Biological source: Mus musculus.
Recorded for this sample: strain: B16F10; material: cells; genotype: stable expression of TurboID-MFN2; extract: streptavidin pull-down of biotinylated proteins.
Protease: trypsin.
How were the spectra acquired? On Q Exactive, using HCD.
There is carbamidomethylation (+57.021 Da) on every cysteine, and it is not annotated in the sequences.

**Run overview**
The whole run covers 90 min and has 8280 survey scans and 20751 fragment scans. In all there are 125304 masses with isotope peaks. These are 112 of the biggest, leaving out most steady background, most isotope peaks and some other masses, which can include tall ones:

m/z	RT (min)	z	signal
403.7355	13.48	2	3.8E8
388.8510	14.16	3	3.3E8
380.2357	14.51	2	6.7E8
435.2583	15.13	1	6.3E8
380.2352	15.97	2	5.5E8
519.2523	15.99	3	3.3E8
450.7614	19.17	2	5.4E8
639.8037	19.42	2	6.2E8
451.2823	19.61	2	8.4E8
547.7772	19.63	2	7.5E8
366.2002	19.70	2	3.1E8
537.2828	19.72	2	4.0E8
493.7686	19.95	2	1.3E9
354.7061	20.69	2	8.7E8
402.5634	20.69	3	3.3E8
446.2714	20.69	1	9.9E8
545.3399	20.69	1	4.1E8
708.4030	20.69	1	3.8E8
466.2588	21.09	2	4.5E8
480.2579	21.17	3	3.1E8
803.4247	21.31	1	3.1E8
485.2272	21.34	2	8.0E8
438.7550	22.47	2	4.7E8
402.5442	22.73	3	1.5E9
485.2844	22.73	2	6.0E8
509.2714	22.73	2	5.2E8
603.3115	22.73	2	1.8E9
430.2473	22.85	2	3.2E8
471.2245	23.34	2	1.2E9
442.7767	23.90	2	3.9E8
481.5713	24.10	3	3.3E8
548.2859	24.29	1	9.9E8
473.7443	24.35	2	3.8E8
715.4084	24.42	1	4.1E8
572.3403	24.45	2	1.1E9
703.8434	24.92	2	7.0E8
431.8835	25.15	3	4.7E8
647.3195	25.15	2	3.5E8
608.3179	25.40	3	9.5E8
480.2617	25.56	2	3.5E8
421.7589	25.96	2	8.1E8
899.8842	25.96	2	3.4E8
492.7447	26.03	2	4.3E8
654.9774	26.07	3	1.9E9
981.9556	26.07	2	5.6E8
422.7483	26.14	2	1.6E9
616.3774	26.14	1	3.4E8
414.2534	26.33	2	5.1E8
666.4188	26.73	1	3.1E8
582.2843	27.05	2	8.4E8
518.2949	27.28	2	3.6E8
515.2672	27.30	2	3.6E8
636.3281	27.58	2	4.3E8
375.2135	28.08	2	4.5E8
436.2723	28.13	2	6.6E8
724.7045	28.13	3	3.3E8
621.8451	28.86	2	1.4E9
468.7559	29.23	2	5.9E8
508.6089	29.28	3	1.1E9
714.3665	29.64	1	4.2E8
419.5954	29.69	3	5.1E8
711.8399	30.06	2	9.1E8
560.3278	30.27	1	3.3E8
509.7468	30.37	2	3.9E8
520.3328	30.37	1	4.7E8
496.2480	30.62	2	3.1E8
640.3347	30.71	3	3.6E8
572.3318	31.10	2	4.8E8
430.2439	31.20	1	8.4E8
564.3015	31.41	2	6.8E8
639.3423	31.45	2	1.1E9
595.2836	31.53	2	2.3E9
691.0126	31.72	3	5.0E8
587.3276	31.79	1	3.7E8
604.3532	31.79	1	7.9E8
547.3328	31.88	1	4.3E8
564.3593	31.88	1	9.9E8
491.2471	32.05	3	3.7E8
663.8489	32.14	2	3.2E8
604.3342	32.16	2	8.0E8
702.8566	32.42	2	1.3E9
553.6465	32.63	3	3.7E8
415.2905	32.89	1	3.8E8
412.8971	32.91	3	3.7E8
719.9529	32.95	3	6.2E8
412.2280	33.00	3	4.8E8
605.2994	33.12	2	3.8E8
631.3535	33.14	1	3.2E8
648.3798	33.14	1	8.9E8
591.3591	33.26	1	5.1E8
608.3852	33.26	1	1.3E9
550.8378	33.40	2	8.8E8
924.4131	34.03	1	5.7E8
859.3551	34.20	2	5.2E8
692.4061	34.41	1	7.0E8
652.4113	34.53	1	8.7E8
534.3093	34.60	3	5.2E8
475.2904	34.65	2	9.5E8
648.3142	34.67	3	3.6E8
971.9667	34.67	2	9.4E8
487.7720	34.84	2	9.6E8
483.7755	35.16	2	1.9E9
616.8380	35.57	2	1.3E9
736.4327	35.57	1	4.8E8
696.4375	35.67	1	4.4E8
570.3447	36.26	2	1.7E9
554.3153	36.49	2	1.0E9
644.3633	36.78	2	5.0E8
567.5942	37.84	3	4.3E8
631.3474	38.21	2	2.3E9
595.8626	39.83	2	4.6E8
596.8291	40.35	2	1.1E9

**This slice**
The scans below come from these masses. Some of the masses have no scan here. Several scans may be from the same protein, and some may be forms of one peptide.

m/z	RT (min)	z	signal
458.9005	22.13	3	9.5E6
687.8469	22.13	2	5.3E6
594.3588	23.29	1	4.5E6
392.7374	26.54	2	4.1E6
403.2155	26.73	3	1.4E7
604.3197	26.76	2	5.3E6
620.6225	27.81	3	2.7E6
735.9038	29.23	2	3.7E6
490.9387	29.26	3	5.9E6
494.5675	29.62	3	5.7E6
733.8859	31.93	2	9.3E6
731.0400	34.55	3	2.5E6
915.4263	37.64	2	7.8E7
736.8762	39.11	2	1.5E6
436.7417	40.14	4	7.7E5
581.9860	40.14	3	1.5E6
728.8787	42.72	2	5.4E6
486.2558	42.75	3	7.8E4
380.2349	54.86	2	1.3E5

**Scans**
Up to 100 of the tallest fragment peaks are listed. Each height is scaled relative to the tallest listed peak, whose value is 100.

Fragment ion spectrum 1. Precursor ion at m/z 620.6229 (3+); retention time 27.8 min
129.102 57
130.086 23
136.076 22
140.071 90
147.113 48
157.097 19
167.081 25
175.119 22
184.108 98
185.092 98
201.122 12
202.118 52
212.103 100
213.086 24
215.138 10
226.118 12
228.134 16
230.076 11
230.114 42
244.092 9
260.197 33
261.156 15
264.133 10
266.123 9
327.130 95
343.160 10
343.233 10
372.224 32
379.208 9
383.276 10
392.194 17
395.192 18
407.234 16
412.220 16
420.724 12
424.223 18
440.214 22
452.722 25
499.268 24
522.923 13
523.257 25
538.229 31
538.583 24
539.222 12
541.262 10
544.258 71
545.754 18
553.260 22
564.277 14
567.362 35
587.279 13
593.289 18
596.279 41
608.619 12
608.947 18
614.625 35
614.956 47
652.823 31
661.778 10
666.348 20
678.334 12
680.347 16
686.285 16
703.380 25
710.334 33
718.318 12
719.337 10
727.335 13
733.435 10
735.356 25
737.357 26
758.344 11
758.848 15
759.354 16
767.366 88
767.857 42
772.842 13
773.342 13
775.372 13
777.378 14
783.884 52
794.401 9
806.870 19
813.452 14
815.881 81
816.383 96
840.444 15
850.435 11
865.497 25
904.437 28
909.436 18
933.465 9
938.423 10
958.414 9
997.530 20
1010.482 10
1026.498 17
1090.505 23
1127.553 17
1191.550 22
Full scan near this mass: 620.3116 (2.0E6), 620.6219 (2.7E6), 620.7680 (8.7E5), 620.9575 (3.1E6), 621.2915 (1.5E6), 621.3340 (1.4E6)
Annotated peaks: 147.113 y1 | 260.197 y2 | 407.234 y3 | 680.347 y5 | 904.437 y7 | 452.722 y7 2+ | 1090.505 y9 | 545.754 y9 2+ | 1191.550 y10 | 596.279 y10 2+ | 652.823 y11 2+ | 710.334 y12 2+ | 815.881 y14 2+ | 544.258 y14 3+ | 230.114 b2 | 129.102 y1-H2O | 130.086 y1-NH3 | 343.233 y3-CH4SO | 703.380 y6-CH4SO | 840.444 y7-CH4SO | 420.724 y7-CH4SO 2+ | 1026.498 y9-CH4SO | 1127.553 y10-CH4SO | 564.277 y10-CH4SO 2+ | 587.279 y10-H2O 2+ | 678.334 y12-CH4SO 2+ | 758.344 y13-H2O 2+ | 758.848 y13-NH3 2+ | 783.884 y14-CH4SO 2+ | 806.870 y14-H2O 2+ | 212.103 b2-H2O | 213.086 b2-NH3 | 538.229 b5-H2O | 938.423 b9-H2O | 661.778 b12-H2O 2+ | 718.318 b13-H2O 2+ | 202.118 a2 | 614.625 p-H2O 3+ | 614.956 p-NH3 3+ | 327.130 PND internal | 343.160 NDL internal | 440.214 PNDL internal | 541.262 PNDLT internal | 759.354 y13-NH3 2+ M+1 | 816.383 y14 2+ M+1
Candidate sequences:
  QTPNDLTGEHSCIM[+15.9949]LK [confident, 99%]
Protein: RNA cytidine acetyltransferase (Nat10, Q8K224)

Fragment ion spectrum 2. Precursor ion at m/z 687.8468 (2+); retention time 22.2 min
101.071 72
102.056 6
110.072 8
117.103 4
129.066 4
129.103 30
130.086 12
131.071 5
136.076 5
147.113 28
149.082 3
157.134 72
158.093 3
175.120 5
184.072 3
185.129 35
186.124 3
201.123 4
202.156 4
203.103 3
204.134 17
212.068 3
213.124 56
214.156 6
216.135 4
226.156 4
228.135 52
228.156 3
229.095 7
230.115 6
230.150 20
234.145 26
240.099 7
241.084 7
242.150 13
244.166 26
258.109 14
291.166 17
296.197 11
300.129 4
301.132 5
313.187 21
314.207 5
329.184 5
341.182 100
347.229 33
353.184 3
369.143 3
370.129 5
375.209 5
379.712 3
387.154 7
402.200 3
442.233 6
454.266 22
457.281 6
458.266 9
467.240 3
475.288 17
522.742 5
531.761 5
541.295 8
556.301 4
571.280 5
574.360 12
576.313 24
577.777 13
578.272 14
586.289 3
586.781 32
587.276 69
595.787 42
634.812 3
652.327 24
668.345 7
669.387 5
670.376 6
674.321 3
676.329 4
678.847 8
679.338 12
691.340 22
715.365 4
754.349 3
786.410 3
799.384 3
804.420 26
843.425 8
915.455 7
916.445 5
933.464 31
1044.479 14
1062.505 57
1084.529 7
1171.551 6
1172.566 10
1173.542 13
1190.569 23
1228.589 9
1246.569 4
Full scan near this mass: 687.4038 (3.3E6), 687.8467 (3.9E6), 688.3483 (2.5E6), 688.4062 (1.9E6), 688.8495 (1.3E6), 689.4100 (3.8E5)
Annotated peaks: 147.113 y1 | 204.134 y2 | 291.166 y3 | 576.313 y5 | 691.340 y6 | 804.420 y7 | 933.464 y8 | 467.240 y8 2+ | 1062.505 y9 | 531.761 y9 2+ | 1190.569 y10 | 595.787 y10 2+ | 652.327 y11 2+ | 185.129 b2 | 313.187 b3 | 442.233 b4 | 571.280 b5 | 799.384 b7 | 1084.529 b9 | 1171.551 b10 | 586.289 b10 2+ | 1228.589 b11 | 129.103 y1-H2O | 130.086 y1-NH3 | 186.124 y2-H2O | 402.200 y4-H2O | 674.321 y6-NH3 | 786.410 y7-H2O | 915.455 y8-H2O | 916.445 y8-NH3 | 1172.566 y10-H2O | 1173.542 y10-NH3 | 586.781 y10-H2O 2+ | 587.276 y10-NH3 2+ | 577.777 b10-NH3 2+ | 157.134 a2 | 678.847 p-H2O 2+ | 679.338 p-NH3 2+ | 214.156 LQ-CO internal | 230.115 QE-CO internal | 240.099 QE-H2O internal | 242.150 LQ internal | 258.109 QE internal | 369.143 QEE-H2O internal | 387.154 QEE internal | 101.071 imm. Q | 102.056 imm. E
Candidate sequences:
  ALQEEIDRESGK [confident, 99%]
Protein: Lysine-rich nucleolar protein 1 (Knop1, Q9Z2Q2)

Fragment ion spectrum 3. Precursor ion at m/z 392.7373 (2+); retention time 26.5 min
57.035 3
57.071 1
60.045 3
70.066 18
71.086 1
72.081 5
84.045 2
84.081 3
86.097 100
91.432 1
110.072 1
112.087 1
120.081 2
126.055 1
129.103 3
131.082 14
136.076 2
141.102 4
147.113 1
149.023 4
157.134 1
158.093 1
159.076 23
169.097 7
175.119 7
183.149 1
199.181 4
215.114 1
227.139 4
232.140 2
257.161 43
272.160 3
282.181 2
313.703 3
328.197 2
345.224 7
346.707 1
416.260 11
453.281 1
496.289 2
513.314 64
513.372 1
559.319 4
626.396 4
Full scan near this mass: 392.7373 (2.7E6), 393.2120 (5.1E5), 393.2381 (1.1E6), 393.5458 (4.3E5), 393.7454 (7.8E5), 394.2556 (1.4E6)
Annotated peaks: 175.119 y1 | 232.140 y2 | 345.224 y3 | 416.260 y4 | 513.314 y5 | 257.161 y5 2+ | 626.396 y6 | 313.703 y6 2+ | 159.076 b2 | 272.160 b3 | 158.093 y1-NH3 | 215.114 y2-NH3 | 328.197 y3-NH3 | 496.289 y5-NH3 | 60.045 a1 | 131.082 a2 | 141.102 PA-CO internal | 169.097 PA internal | 282.181 ALP internal | 70.066 imm. P | 86.097 imm. L/I | 112.087 imm. R-NH3
Candidate sequences:
  SALPALGR [confident, 99%]
Protein: RNA cytidine acetyltransferase (Nat10, Q8K224)

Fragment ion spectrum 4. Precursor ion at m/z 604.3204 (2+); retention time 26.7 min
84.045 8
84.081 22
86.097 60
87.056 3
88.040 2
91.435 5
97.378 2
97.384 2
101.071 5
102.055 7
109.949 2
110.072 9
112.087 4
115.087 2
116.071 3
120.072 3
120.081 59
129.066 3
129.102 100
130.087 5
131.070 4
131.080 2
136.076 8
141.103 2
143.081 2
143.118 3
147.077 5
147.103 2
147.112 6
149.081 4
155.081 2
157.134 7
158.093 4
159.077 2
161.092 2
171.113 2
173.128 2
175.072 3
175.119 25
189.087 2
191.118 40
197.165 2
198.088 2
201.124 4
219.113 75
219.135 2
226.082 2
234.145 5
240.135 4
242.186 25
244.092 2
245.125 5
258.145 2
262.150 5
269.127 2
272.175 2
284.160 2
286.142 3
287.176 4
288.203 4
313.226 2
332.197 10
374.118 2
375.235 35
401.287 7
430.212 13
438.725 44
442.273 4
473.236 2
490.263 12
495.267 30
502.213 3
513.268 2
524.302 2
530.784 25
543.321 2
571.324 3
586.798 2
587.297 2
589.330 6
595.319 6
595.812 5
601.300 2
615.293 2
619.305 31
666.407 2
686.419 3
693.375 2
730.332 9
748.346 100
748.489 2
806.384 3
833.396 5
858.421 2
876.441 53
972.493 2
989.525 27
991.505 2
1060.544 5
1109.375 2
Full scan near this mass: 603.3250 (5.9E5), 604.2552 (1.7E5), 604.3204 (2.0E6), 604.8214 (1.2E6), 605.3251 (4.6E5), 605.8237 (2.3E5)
Annotated peaks: 175.119 y1 | 262.150 y2 | 375.235 y3 | 490.263 y4 | 619.305 y5 | 748.346 y6 | 876.441 y7 | 438.725 y7 2+ | 989.525 y8 | 495.267 y8 2+ | 530.784 y9 2+ | 219.113 b2 | 332.197 b3 | 589.330 b5 | 833.396 b7 | 158.093 y1-NH3 | 245.125 y2-NH3 | 473.236 y4-NH3 | 601.300 y5-H2O | 730.332 y6-H2O | 858.421 y7-H2O | 430.212 y7-NH3 2+ | 972.493 y8-NH3 | 571.324 b5-H2O | 191.118 a2 | 595.319 p-H2O 2+ | 595.812 p-NH3 2+ | 173.128 IS-CO internal | 201.124 IS internal | 240.135 KE-H2O internal | 242.186 LK internal | 258.145 KE internal | 313.226 ALK internal | 374.118 EED internal | 502.213 KEED internal | 84.045 imm. E-H2O | 84.081 imm. K-NH3 | 86.097 imm. L/I | 88.040 imm. D | 102.055 imm. E | 112.087 imm. R-NH3 | 120.081 imm. F
Candidate sequences:
  FALKEEDISR [confident, 99%]
Protein: Mitochondrial fission regulator 1-like (Mtfr1l, Q9CWE0)

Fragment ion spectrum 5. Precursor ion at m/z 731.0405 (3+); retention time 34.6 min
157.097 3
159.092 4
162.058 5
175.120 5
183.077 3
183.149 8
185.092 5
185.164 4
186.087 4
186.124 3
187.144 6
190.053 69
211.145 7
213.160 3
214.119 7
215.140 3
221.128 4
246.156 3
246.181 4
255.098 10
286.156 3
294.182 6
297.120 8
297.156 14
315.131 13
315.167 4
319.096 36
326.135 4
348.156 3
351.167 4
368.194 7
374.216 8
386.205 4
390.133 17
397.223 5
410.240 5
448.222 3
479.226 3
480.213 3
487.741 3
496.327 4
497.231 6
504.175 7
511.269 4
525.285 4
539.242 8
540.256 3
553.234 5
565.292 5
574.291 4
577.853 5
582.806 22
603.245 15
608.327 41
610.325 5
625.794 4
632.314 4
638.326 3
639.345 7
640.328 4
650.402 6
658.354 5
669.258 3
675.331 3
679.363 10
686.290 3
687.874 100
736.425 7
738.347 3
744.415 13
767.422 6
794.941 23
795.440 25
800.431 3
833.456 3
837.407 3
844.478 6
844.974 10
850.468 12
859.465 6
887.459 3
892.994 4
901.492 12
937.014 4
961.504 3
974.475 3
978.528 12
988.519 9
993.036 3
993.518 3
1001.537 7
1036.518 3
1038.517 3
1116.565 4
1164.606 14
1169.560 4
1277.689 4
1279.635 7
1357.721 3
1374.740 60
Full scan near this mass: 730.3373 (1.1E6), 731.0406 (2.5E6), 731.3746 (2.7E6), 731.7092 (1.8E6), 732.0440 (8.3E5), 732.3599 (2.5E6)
Annotated peaks: 175.120 y1 | 246.156 y2 | 374.216 y4 | 511.269 y5 | 608.327 y6 | 736.425 y7 | 850.468 y8 | 978.528 y9 | 1164.606 y10 | 582.806 y10 2+ | 1277.689 y11 | 639.345 y11 2+ | 1374.740 y12 | 687.874 y12 2+ | 744.415 y13 2+ | 794.941 y14 2+ | 844.478 y15 2+ | 901.492 y16 2+ | 937.014 y17 2+ | 1001.537 y18 2+ | 190.053 b1 | 319.096 b2 | 390.133 b3 | 504.175 b4 | 603.245 b5 | 961.504 y9-NH3 | 574.291 y10-NH3 2+ | 1357.721 y12-NH3 | 679.363 y12-NH3 2+ | 255.098 b2-CH4SO | 326.135 b3-CH4SO | 162.058 a1 | 183.149 IP-CO internal | 186.087 AN internal | 186.124 NV-CO internal | 187.144 TI-CO internal | 211.145 IP internal | 214.119 NV internal | 215.140 TI internal | 297.120 EAN-H2O internal | 297.156 NVT-H2O internal | 315.131 EAN internal | 315.167 NVT internal | 386.205 ANVT internal | 397.223 PIW internal | 525.285 PIWQ internal | 767.422 PIWQNK internal | 159.092 imm. W | 795.440 y14 2+ M+1 | 844.974 y15 2+ M+1
Candidate sequences:
  [+42.0106]-M[+15.9949]EANVTIPIWQNKPHGAAR [confident, 99%]
Protein: Mitochondrial fission regulator 1-like (Mtfr1l, Q9CWE0)

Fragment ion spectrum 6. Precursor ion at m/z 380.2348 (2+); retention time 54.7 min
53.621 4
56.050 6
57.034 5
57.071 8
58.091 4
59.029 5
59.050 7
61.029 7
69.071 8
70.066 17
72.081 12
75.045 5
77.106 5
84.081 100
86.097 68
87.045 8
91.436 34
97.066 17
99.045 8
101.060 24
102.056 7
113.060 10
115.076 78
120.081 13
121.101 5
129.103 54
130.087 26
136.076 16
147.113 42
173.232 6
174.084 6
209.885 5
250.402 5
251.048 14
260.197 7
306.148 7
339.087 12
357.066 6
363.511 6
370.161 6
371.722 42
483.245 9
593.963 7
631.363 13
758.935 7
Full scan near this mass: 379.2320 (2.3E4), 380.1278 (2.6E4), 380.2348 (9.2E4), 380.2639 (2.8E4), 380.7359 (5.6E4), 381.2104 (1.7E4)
Annotated peaks: none made
Candidate sequences: unassigned

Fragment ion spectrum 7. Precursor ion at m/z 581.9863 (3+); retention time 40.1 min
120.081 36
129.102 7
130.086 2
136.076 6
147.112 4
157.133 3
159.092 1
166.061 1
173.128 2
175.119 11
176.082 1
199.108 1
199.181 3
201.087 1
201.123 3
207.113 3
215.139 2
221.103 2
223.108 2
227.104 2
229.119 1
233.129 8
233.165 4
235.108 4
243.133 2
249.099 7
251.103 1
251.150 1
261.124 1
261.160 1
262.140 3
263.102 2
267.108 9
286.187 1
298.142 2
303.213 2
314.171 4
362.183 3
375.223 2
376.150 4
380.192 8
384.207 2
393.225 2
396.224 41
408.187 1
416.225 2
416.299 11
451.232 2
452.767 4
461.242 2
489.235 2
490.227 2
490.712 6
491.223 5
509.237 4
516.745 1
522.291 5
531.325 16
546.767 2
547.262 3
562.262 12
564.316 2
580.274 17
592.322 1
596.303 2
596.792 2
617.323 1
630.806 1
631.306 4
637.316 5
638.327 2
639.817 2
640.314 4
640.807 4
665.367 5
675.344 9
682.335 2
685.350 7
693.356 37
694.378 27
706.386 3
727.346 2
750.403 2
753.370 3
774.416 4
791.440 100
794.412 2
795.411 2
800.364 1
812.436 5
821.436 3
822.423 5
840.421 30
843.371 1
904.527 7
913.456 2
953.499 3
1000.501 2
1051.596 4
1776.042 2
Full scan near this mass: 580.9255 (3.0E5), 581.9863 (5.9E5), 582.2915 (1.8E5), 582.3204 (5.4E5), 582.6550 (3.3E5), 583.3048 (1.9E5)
Annotated peaks: 175.119 y1 | 303.213 y2 | 416.299 y3 | 531.325 y4 | 694.378 y5 | 791.440 y6 | 396.224 y6 2+ | 904.527 y7 | 452.767 y7 2+ | 1051.596 y8 | 267.108 b2 | 380.192 b3 | 509.237 b4 | 580.274 b5 | 693.356 b6 | 840.421 b7 | 953.499 b8 | 286.187 y2-NH3 | 774.416 y6-NH3 | 249.099 b2-H2O | 362.183 b3-H2O | 491.223 b4-H2O | 562.262 b5-H2O | 675.344 b6-H2O | 822.423 b7-H2O | 201.087 EA internal | 201.123 DL-CO internal | 215.139 LE-CO internal | 229.119 DL internal | 233.129 PY-CO internal | 233.165 LF-CO internal | 243.133 LE internal | 251.150 HL internal | 261.124 PY internal | 261.160 LF internal | 314.171 LEA internal | 376.150 PYD internal | 451.232 HLEA internal | 461.242 EALF internal | 489.235 LPYD internal | 120.081 imm. F | 136.076 imm. Y
Candidate sequences:
  EHLEALFLPYDLKR [confident, 99%]
Protein: RNA cytidine acetyltransferase (Nat10, Q8K224)

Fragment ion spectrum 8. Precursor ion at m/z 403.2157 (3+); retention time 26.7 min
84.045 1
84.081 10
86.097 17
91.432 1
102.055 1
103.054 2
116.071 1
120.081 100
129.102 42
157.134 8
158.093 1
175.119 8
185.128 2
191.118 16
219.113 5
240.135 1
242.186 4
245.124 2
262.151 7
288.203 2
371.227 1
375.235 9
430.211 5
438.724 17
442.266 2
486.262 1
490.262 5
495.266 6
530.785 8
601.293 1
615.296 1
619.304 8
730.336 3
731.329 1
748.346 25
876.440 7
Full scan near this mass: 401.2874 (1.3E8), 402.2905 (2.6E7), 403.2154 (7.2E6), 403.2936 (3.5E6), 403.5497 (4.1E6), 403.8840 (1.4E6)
Same neutral mass as scan 4, at another charge and at about the same time. The peaks in common include that scan's y3, y4, y5, y6, y7, y7 2+, y8 2+ and y9 2+.
Annotated peaks: 175.119 y1 | 262.151 y2 | 375.235 y3 | 490.262 y4 | 619.304 y5 | 748.346 y6 | 876.440 y7 | 438.724 y7 2+ | 495.266 y8 2+ | 530.785 y9 2+ | 219.113 b2 | 158.093 y1-NH3 | 245.124 y2-NH3 | 601.293 y5-H2O | 730.336 y6-H2O | 430.211 y7-NH3 2+ | 486.262 y8-H2O 2+ | 191.118 a2 | 157.134 AL-CO internal | 185.128 AL internal | 242.186 LK internal | 371.227 LKE internal | 442.266 ALKE internal | 84.045 imm. E-H2O | 84.081 imm. K-NH3 | 86.097 imm. L/I | 102.055 imm. E | 120.081 imm. F
Candidate sequences:
  FALKEEDISR [confident, 99%]
Protein: Mitochondrial fission regulator 1-like (Mtfr1l, Q9CWE0)

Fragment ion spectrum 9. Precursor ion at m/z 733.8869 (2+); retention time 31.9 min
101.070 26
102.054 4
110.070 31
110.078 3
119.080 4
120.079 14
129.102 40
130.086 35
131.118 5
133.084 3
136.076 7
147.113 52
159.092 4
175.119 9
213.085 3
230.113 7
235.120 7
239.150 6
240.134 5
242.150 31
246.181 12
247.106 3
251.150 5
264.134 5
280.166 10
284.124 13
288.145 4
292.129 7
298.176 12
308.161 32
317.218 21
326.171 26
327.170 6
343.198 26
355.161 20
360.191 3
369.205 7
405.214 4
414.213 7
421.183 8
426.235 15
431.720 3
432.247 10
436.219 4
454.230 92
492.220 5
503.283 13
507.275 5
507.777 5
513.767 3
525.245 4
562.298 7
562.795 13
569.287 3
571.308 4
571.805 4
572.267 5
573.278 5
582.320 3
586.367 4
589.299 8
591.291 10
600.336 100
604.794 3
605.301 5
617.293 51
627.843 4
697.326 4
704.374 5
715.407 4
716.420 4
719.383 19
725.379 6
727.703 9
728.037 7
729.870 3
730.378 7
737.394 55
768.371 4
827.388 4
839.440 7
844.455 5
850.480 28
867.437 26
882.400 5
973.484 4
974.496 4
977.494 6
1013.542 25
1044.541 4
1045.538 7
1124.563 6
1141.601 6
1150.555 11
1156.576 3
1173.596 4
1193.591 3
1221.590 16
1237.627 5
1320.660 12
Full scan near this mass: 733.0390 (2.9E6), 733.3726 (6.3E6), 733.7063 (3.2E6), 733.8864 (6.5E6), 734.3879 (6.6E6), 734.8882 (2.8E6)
Annotated peaks: 147.113 y1 | 246.181 y2 | 317.218 y3 | 432.247 y4 | 503.283 y5 | 600.336 y6 | 737.394 y7 | 369.205 y7 2+ | 850.480 y8 | 1013.542 y9 | 507.275 y9 2+ | 1141.601 y10 | 571.308 y10 2+ | 627.843 y11 2+ | 213.085 b2 | 326.171 b3 | 454.230 b4 | 617.293 b5 | 730.378 b6 | 867.437 b7 | 1150.555 b10 | 1221.590 b11 | 1320.660 b12 | 129.102 y1-H2O | 130.086 y1-NH3 | 582.320 y6-H2O | 719.383 y7-H2O | 360.191 y7-H2O 2+ | 562.298 y10-H2O 2+ | 562.795 y10-NH3 2+ | 308.161 b3-H2O | 436.219 b4-H2O | 298.176 a3 | 426.235 a4 | 589.299 a5 | 839.440 a7 | 1193.591 a11 | 725.379 p-NH3 2+ | 235.120 HP internal | 242.150 IQ internal | 251.150 IH internal | 264.134 QY-CO internal | 284.124 PAD internal | 292.129 QY internal | 343.198 TIQ internal | 355.161 PADA internal | 405.214 IQY internal | 414.213 YIH internal | 421.183 HPAD internal | 101.070 imm. Q | 110.070 imm. H | 136.076 imm. Y | 507.777 y9 2+ M+1 | 571.805 y10 2+ M+1
Candidate sequences:
  [-17.0265]-QTIQYIHPADAVK [confident, 99%]
Protein: RNA cytidine acetyltransferase (Nat10, Q8K224)

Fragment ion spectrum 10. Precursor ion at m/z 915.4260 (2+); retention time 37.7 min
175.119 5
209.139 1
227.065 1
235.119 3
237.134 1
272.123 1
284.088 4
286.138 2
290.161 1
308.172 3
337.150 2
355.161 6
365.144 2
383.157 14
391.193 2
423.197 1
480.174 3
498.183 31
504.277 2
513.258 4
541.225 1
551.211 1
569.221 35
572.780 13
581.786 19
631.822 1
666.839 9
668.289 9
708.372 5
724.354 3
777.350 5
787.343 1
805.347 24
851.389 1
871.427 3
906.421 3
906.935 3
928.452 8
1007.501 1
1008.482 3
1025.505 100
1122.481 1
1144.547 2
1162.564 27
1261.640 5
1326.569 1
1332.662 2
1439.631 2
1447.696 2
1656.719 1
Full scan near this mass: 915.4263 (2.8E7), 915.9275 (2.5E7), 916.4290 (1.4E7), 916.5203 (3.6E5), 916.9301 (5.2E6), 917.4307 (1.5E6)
Annotated peaks: none made
Candidate sequences: unidentified

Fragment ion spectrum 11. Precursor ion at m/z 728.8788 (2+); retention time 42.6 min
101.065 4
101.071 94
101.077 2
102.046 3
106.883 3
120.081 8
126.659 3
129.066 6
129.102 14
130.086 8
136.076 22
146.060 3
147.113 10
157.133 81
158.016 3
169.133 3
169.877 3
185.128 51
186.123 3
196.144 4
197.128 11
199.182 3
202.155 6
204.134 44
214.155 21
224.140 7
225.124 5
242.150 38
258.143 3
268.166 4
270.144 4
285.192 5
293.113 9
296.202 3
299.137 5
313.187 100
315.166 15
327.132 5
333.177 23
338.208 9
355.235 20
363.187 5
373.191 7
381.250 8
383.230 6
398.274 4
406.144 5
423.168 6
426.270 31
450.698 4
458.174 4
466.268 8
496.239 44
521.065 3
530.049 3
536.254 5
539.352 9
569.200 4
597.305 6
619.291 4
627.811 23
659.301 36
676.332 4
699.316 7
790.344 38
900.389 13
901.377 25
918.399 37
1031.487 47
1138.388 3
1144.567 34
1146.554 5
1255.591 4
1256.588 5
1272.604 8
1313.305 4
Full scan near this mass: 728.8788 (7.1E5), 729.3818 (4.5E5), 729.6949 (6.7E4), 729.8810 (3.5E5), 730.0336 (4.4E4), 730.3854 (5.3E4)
Annotated peaks: 147.113 y1 | 204.134 y2 | 333.177 y3 | 496.239 y4 | 659.301 y5 | 790.344 y6 | 918.399 y7 | 1031.487 y8 | 1144.567 y9 | 185.128 b2 | 313.187 b3 | 426.270 b4 | 539.352 b5 | 129.102 y1-H2O | 130.086 y1-NH3 | 186.123 y2-H2O | 315.166 y3-H2O | 900.389 y7-H2O | 901.377 y7-NH3 | 450.698 y7-H2O 2+ | 1255.591 y10-NH3 | 627.811 y10-H2O 2+ | 157.133 a2 | 285.192 a3 | 398.274 a4 | 214.155 LQ-CO internal | 242.150 LQ internal | 293.113 YE internal | 299.137 YY-CO internal | 327.132 YY internal | 355.235 LQL internal | 373.191 LQM internal | 423.168 QMY internal | 458.174 MYY internal | 536.254 LQMY internal | 101.071 imm. Q | 136.076 imm. Y | 1256.588 y10-NH3 M+1
Candidate sequences:
  ALQLLQMYYEGK [confident, 99%]
Protein: RNA cytidine acetyltransferase (Nat10, Q8K224)

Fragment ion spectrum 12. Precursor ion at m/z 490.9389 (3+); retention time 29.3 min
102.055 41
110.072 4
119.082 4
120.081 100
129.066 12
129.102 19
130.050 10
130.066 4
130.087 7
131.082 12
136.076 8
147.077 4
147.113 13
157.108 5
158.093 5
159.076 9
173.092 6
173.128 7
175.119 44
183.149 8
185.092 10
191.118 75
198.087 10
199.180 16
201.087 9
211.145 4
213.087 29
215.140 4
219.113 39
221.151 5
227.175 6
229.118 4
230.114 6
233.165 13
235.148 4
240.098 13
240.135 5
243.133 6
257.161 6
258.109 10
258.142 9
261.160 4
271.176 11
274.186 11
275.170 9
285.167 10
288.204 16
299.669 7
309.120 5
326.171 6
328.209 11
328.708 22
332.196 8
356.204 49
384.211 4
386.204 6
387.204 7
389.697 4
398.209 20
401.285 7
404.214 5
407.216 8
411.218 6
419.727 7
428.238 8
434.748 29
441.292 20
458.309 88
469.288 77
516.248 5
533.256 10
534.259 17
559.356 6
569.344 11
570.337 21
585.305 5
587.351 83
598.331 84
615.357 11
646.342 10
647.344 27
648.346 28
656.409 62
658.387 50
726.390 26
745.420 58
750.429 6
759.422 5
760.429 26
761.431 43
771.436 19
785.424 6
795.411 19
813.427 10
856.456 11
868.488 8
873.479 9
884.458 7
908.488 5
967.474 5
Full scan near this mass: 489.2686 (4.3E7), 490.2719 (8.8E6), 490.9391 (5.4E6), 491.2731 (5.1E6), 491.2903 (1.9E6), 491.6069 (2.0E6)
Annotated peaks: 175.119 y1 | 288.204 y2 | 401.285 y3 | 458.309 y4 | 587.351 y5 | 658.387 y6 | 745.420 y7 | 873.479 y8 | 285.167 b2 | 356.204 b3 | 469.288 b4 | 235.148 b4 2+ | 598.331 b5 | 299.669 b5 2+ | 726.390 b6 | 813.427 b7 | 407.216 b7 2+ | 884.458 b8 | 157.108 y1-H2O | 158.093 y1-NH3 | 271.176 y2-NH3 | 569.344 y5-H2O | 856.456 y8-NH3 | 428.238 y8-H2O 2+ | 795.411 b7-H2O | 398.209 b7-H2O 2+ | 328.209 a3 | 441.292 a4 | 570.337 a5 | 785.424 a7 | 131.082 SA-CO internal | 159.076 SA internal | 173.092 AE-CO internal | 199.180 LI-CO internal | 201.087 AE internal | 215.140 LE-CO internal | 227.175 LI internal | 230.114 EQ-CO internal | 240.098 EQ-H2O internal | 243.133 LE internal | 258.109 EQ internal | 102.055 imm. E
Candidate sequences:
  RQALEQSAEGLIR [confident, 99%]
Protein: Lysine-rich nucleolar protein 1 (Knop1, Q9Z2Q2)

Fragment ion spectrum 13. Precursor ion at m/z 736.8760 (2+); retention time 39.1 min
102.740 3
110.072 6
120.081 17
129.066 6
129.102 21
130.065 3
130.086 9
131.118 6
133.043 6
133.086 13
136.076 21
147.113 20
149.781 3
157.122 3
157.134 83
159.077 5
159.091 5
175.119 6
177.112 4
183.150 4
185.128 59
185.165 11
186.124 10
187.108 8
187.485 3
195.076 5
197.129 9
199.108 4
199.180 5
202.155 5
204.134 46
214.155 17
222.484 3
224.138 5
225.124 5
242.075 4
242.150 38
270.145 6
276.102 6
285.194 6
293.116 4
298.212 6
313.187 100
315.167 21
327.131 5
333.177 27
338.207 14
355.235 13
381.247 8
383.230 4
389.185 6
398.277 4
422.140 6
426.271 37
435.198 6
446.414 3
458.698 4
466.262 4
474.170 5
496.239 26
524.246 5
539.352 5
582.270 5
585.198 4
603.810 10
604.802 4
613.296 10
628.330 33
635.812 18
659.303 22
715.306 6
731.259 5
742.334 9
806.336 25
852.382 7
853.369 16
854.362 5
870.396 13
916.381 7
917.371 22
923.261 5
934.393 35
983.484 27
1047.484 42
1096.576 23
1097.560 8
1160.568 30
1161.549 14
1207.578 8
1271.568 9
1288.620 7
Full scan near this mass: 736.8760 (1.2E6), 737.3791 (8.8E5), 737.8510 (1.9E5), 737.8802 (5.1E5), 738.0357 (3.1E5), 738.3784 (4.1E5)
Relative to scan 11, this peptide measures about 15.99 Da heavier. Recurring here: that scan's b3, b4, b5, y1, y2, y3, y4 and y5. Shifted by that mass: scan 11's y6 to 806.336, y7 to 934.393, y8 to 1047.484, y9 to 1160.568.
Annotated peaks: 147.113 y1 | 204.134 y2 | 333.177 y3 | 496.239 y4 | 659.303 y5 | 806.336 y6 | 934.393 y7 | 1047.484 y8 | 524.246 y8 2+ | 1160.568 y9 | 1288.620 y10 | 185.128 b2 | 313.187 b3 | 426.271 b4 | 539.352 b5 | 129.102 y1-H2O | 130.086 y1-NH3 | 186.124 y2-H2O | 187.108 y2-NH3 | 315.167 y3-H2O | 870.396 y7-CH4SO | 916.381 y7-H2O | 917.371 y7-NH3 | 458.698 y7-H2O 2+ | 983.484 y8-CH4SO | 635.812 y10-H2O 2+ | 157.134 a2 | 285.194 a3 | 398.277 a4 | 214.155 LQ-CO internal | 242.150 LQ internal | 276.102 QM[+15.9949] internal | 327.131 YY internal | 355.235 LQL internal | 389.185 LQM[+15.9949] internal | 474.170 M[+15.9949]YY internal | 136.076 imm. Y
Candidate sequences:
  ALQLLQM[+15.9949]YYEGK [confident, 99%]
Protein: RNA cytidine acetyltransferase (Nat10, Q8K224)

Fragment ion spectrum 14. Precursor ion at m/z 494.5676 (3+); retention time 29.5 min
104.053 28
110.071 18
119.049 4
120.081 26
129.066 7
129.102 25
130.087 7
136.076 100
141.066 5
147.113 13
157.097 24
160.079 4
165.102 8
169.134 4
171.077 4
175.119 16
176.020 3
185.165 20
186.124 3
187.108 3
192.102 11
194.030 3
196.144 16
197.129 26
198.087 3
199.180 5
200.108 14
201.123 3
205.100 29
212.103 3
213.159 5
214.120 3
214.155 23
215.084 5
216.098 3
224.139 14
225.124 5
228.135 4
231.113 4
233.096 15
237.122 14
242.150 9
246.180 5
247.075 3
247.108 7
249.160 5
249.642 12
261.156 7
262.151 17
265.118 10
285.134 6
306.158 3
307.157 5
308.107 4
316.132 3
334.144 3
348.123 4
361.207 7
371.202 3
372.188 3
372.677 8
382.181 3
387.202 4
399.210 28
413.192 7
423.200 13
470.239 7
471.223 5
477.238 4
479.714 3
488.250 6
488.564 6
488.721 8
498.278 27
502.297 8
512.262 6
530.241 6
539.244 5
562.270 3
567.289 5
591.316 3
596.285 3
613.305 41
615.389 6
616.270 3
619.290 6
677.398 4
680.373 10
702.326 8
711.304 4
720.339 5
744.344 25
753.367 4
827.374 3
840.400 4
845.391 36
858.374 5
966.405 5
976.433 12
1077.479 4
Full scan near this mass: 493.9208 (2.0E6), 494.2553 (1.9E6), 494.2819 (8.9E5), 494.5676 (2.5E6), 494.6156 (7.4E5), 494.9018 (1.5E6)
Annotated peaks: 175.119 y1 | 262.151 y2 | 399.210 y3 | 200.108 y3 2+ | 498.278 y4 | 249.642 y4 2+ | 613.305 y5 | 307.157 y5 2+ | 744.344 y6 | 372.677 y6 2+ | 845.391 y7 | 423.200 y7 2+ | 976.433 y8 | 488.721 y8 2+ | 1077.479 y9 | 539.244 y9 2+ | 242.150 b2 | 382.181 y3-NH3 | 596.285 y5-NH3 | 479.714 y8-H2O 2+ | 530.241 y9-H2O 2+ | 224.139 b2-H2O | 225.124 b2-NH3 | 387.202 b3-H2O | 488.250 b4-H2O | 619.290 b5-H2O | 720.339 b6-H2O | 966.405 b8-H2O | 214.155 a2 | 488.564 p-H2O 3+ | 205.100 TM-CO internal | 215.084 TM-H2O internal | 233.096 TM internal | 237.122 YT-CO internal | 247.075 MD internal | 247.108 YT-H2O internal | 265.118 YT internal | 316.132 TMT-H2O internal | 334.144 TMT internal | 348.123 TMD internal | 104.053 imm. M | 110.071 imm. H | 136.076 imm. Y
Candidate sequences:
  QLYTMTMDVHSR [confident, 99%]
Protein: RNA cytidine acetyltransferase (Nat10, Q8K224)

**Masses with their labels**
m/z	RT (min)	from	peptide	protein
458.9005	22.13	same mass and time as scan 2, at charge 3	ALQEEIDRESGK	Knop1
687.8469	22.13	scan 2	ALQEEIDRESGK	Knop1
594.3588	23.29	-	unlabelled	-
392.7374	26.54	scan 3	SALPALGR	Nat10
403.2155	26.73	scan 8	FALKEEDISR	Mtfr1l
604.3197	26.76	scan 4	FALKEEDISR	Mtfr1l
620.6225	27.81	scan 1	QTPNDLTGEHSCIM[+15.9949]LK	Nat10
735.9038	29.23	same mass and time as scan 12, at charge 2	RQALEQSAEGLIR	Knop1
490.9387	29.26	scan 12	RQALEQSAEGLIR	Knop1
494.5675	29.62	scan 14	QLYTMTMDVHSR	Nat10
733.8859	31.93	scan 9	[-17.0265]-QTIQYIHPADAVK	Nat10
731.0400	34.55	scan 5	[+42.0106]-M[+15.9949]EANVTIPIWQNKPHGAAR	Mtfr1l
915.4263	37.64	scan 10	unlabelled	-
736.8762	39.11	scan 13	ALQLLQM[+15.9949]YYEGK	Nat10
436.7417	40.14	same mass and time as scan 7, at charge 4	EHLEALFLPYDLKR	Nat10
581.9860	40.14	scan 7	EHLEALFLPYDLKR	Nat10
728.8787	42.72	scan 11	ALQLLQMYYEGK	Nat10
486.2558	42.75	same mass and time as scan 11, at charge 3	ALQLLQMYYEGK	Nat10
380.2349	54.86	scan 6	unlabelled	-

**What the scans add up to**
- Scans 1, 3, 7, 9, 11, 13 and 14: 6 peptides of RNA cytidine acetyltransferase (Nat10, Q8K224). These scans cover residues 159-170, 366-378, 644-655, 735-750 and 803-824 of its 1024 residues.
- Scans 2 and 12: 2 peptides of Lysine-rich nucleolar protein 1 (Knop1, Q9Z2Q2). These scans cover residues 107-119 and 338-349 of its 478 residues.
- Scans 4, 5 and 8: 2 peptides of Mitochondrial fission regulator 1-like (Mtfr1l, Q9CWE0). These scans cover residues 1-19 and 277-286 of its 289 residues.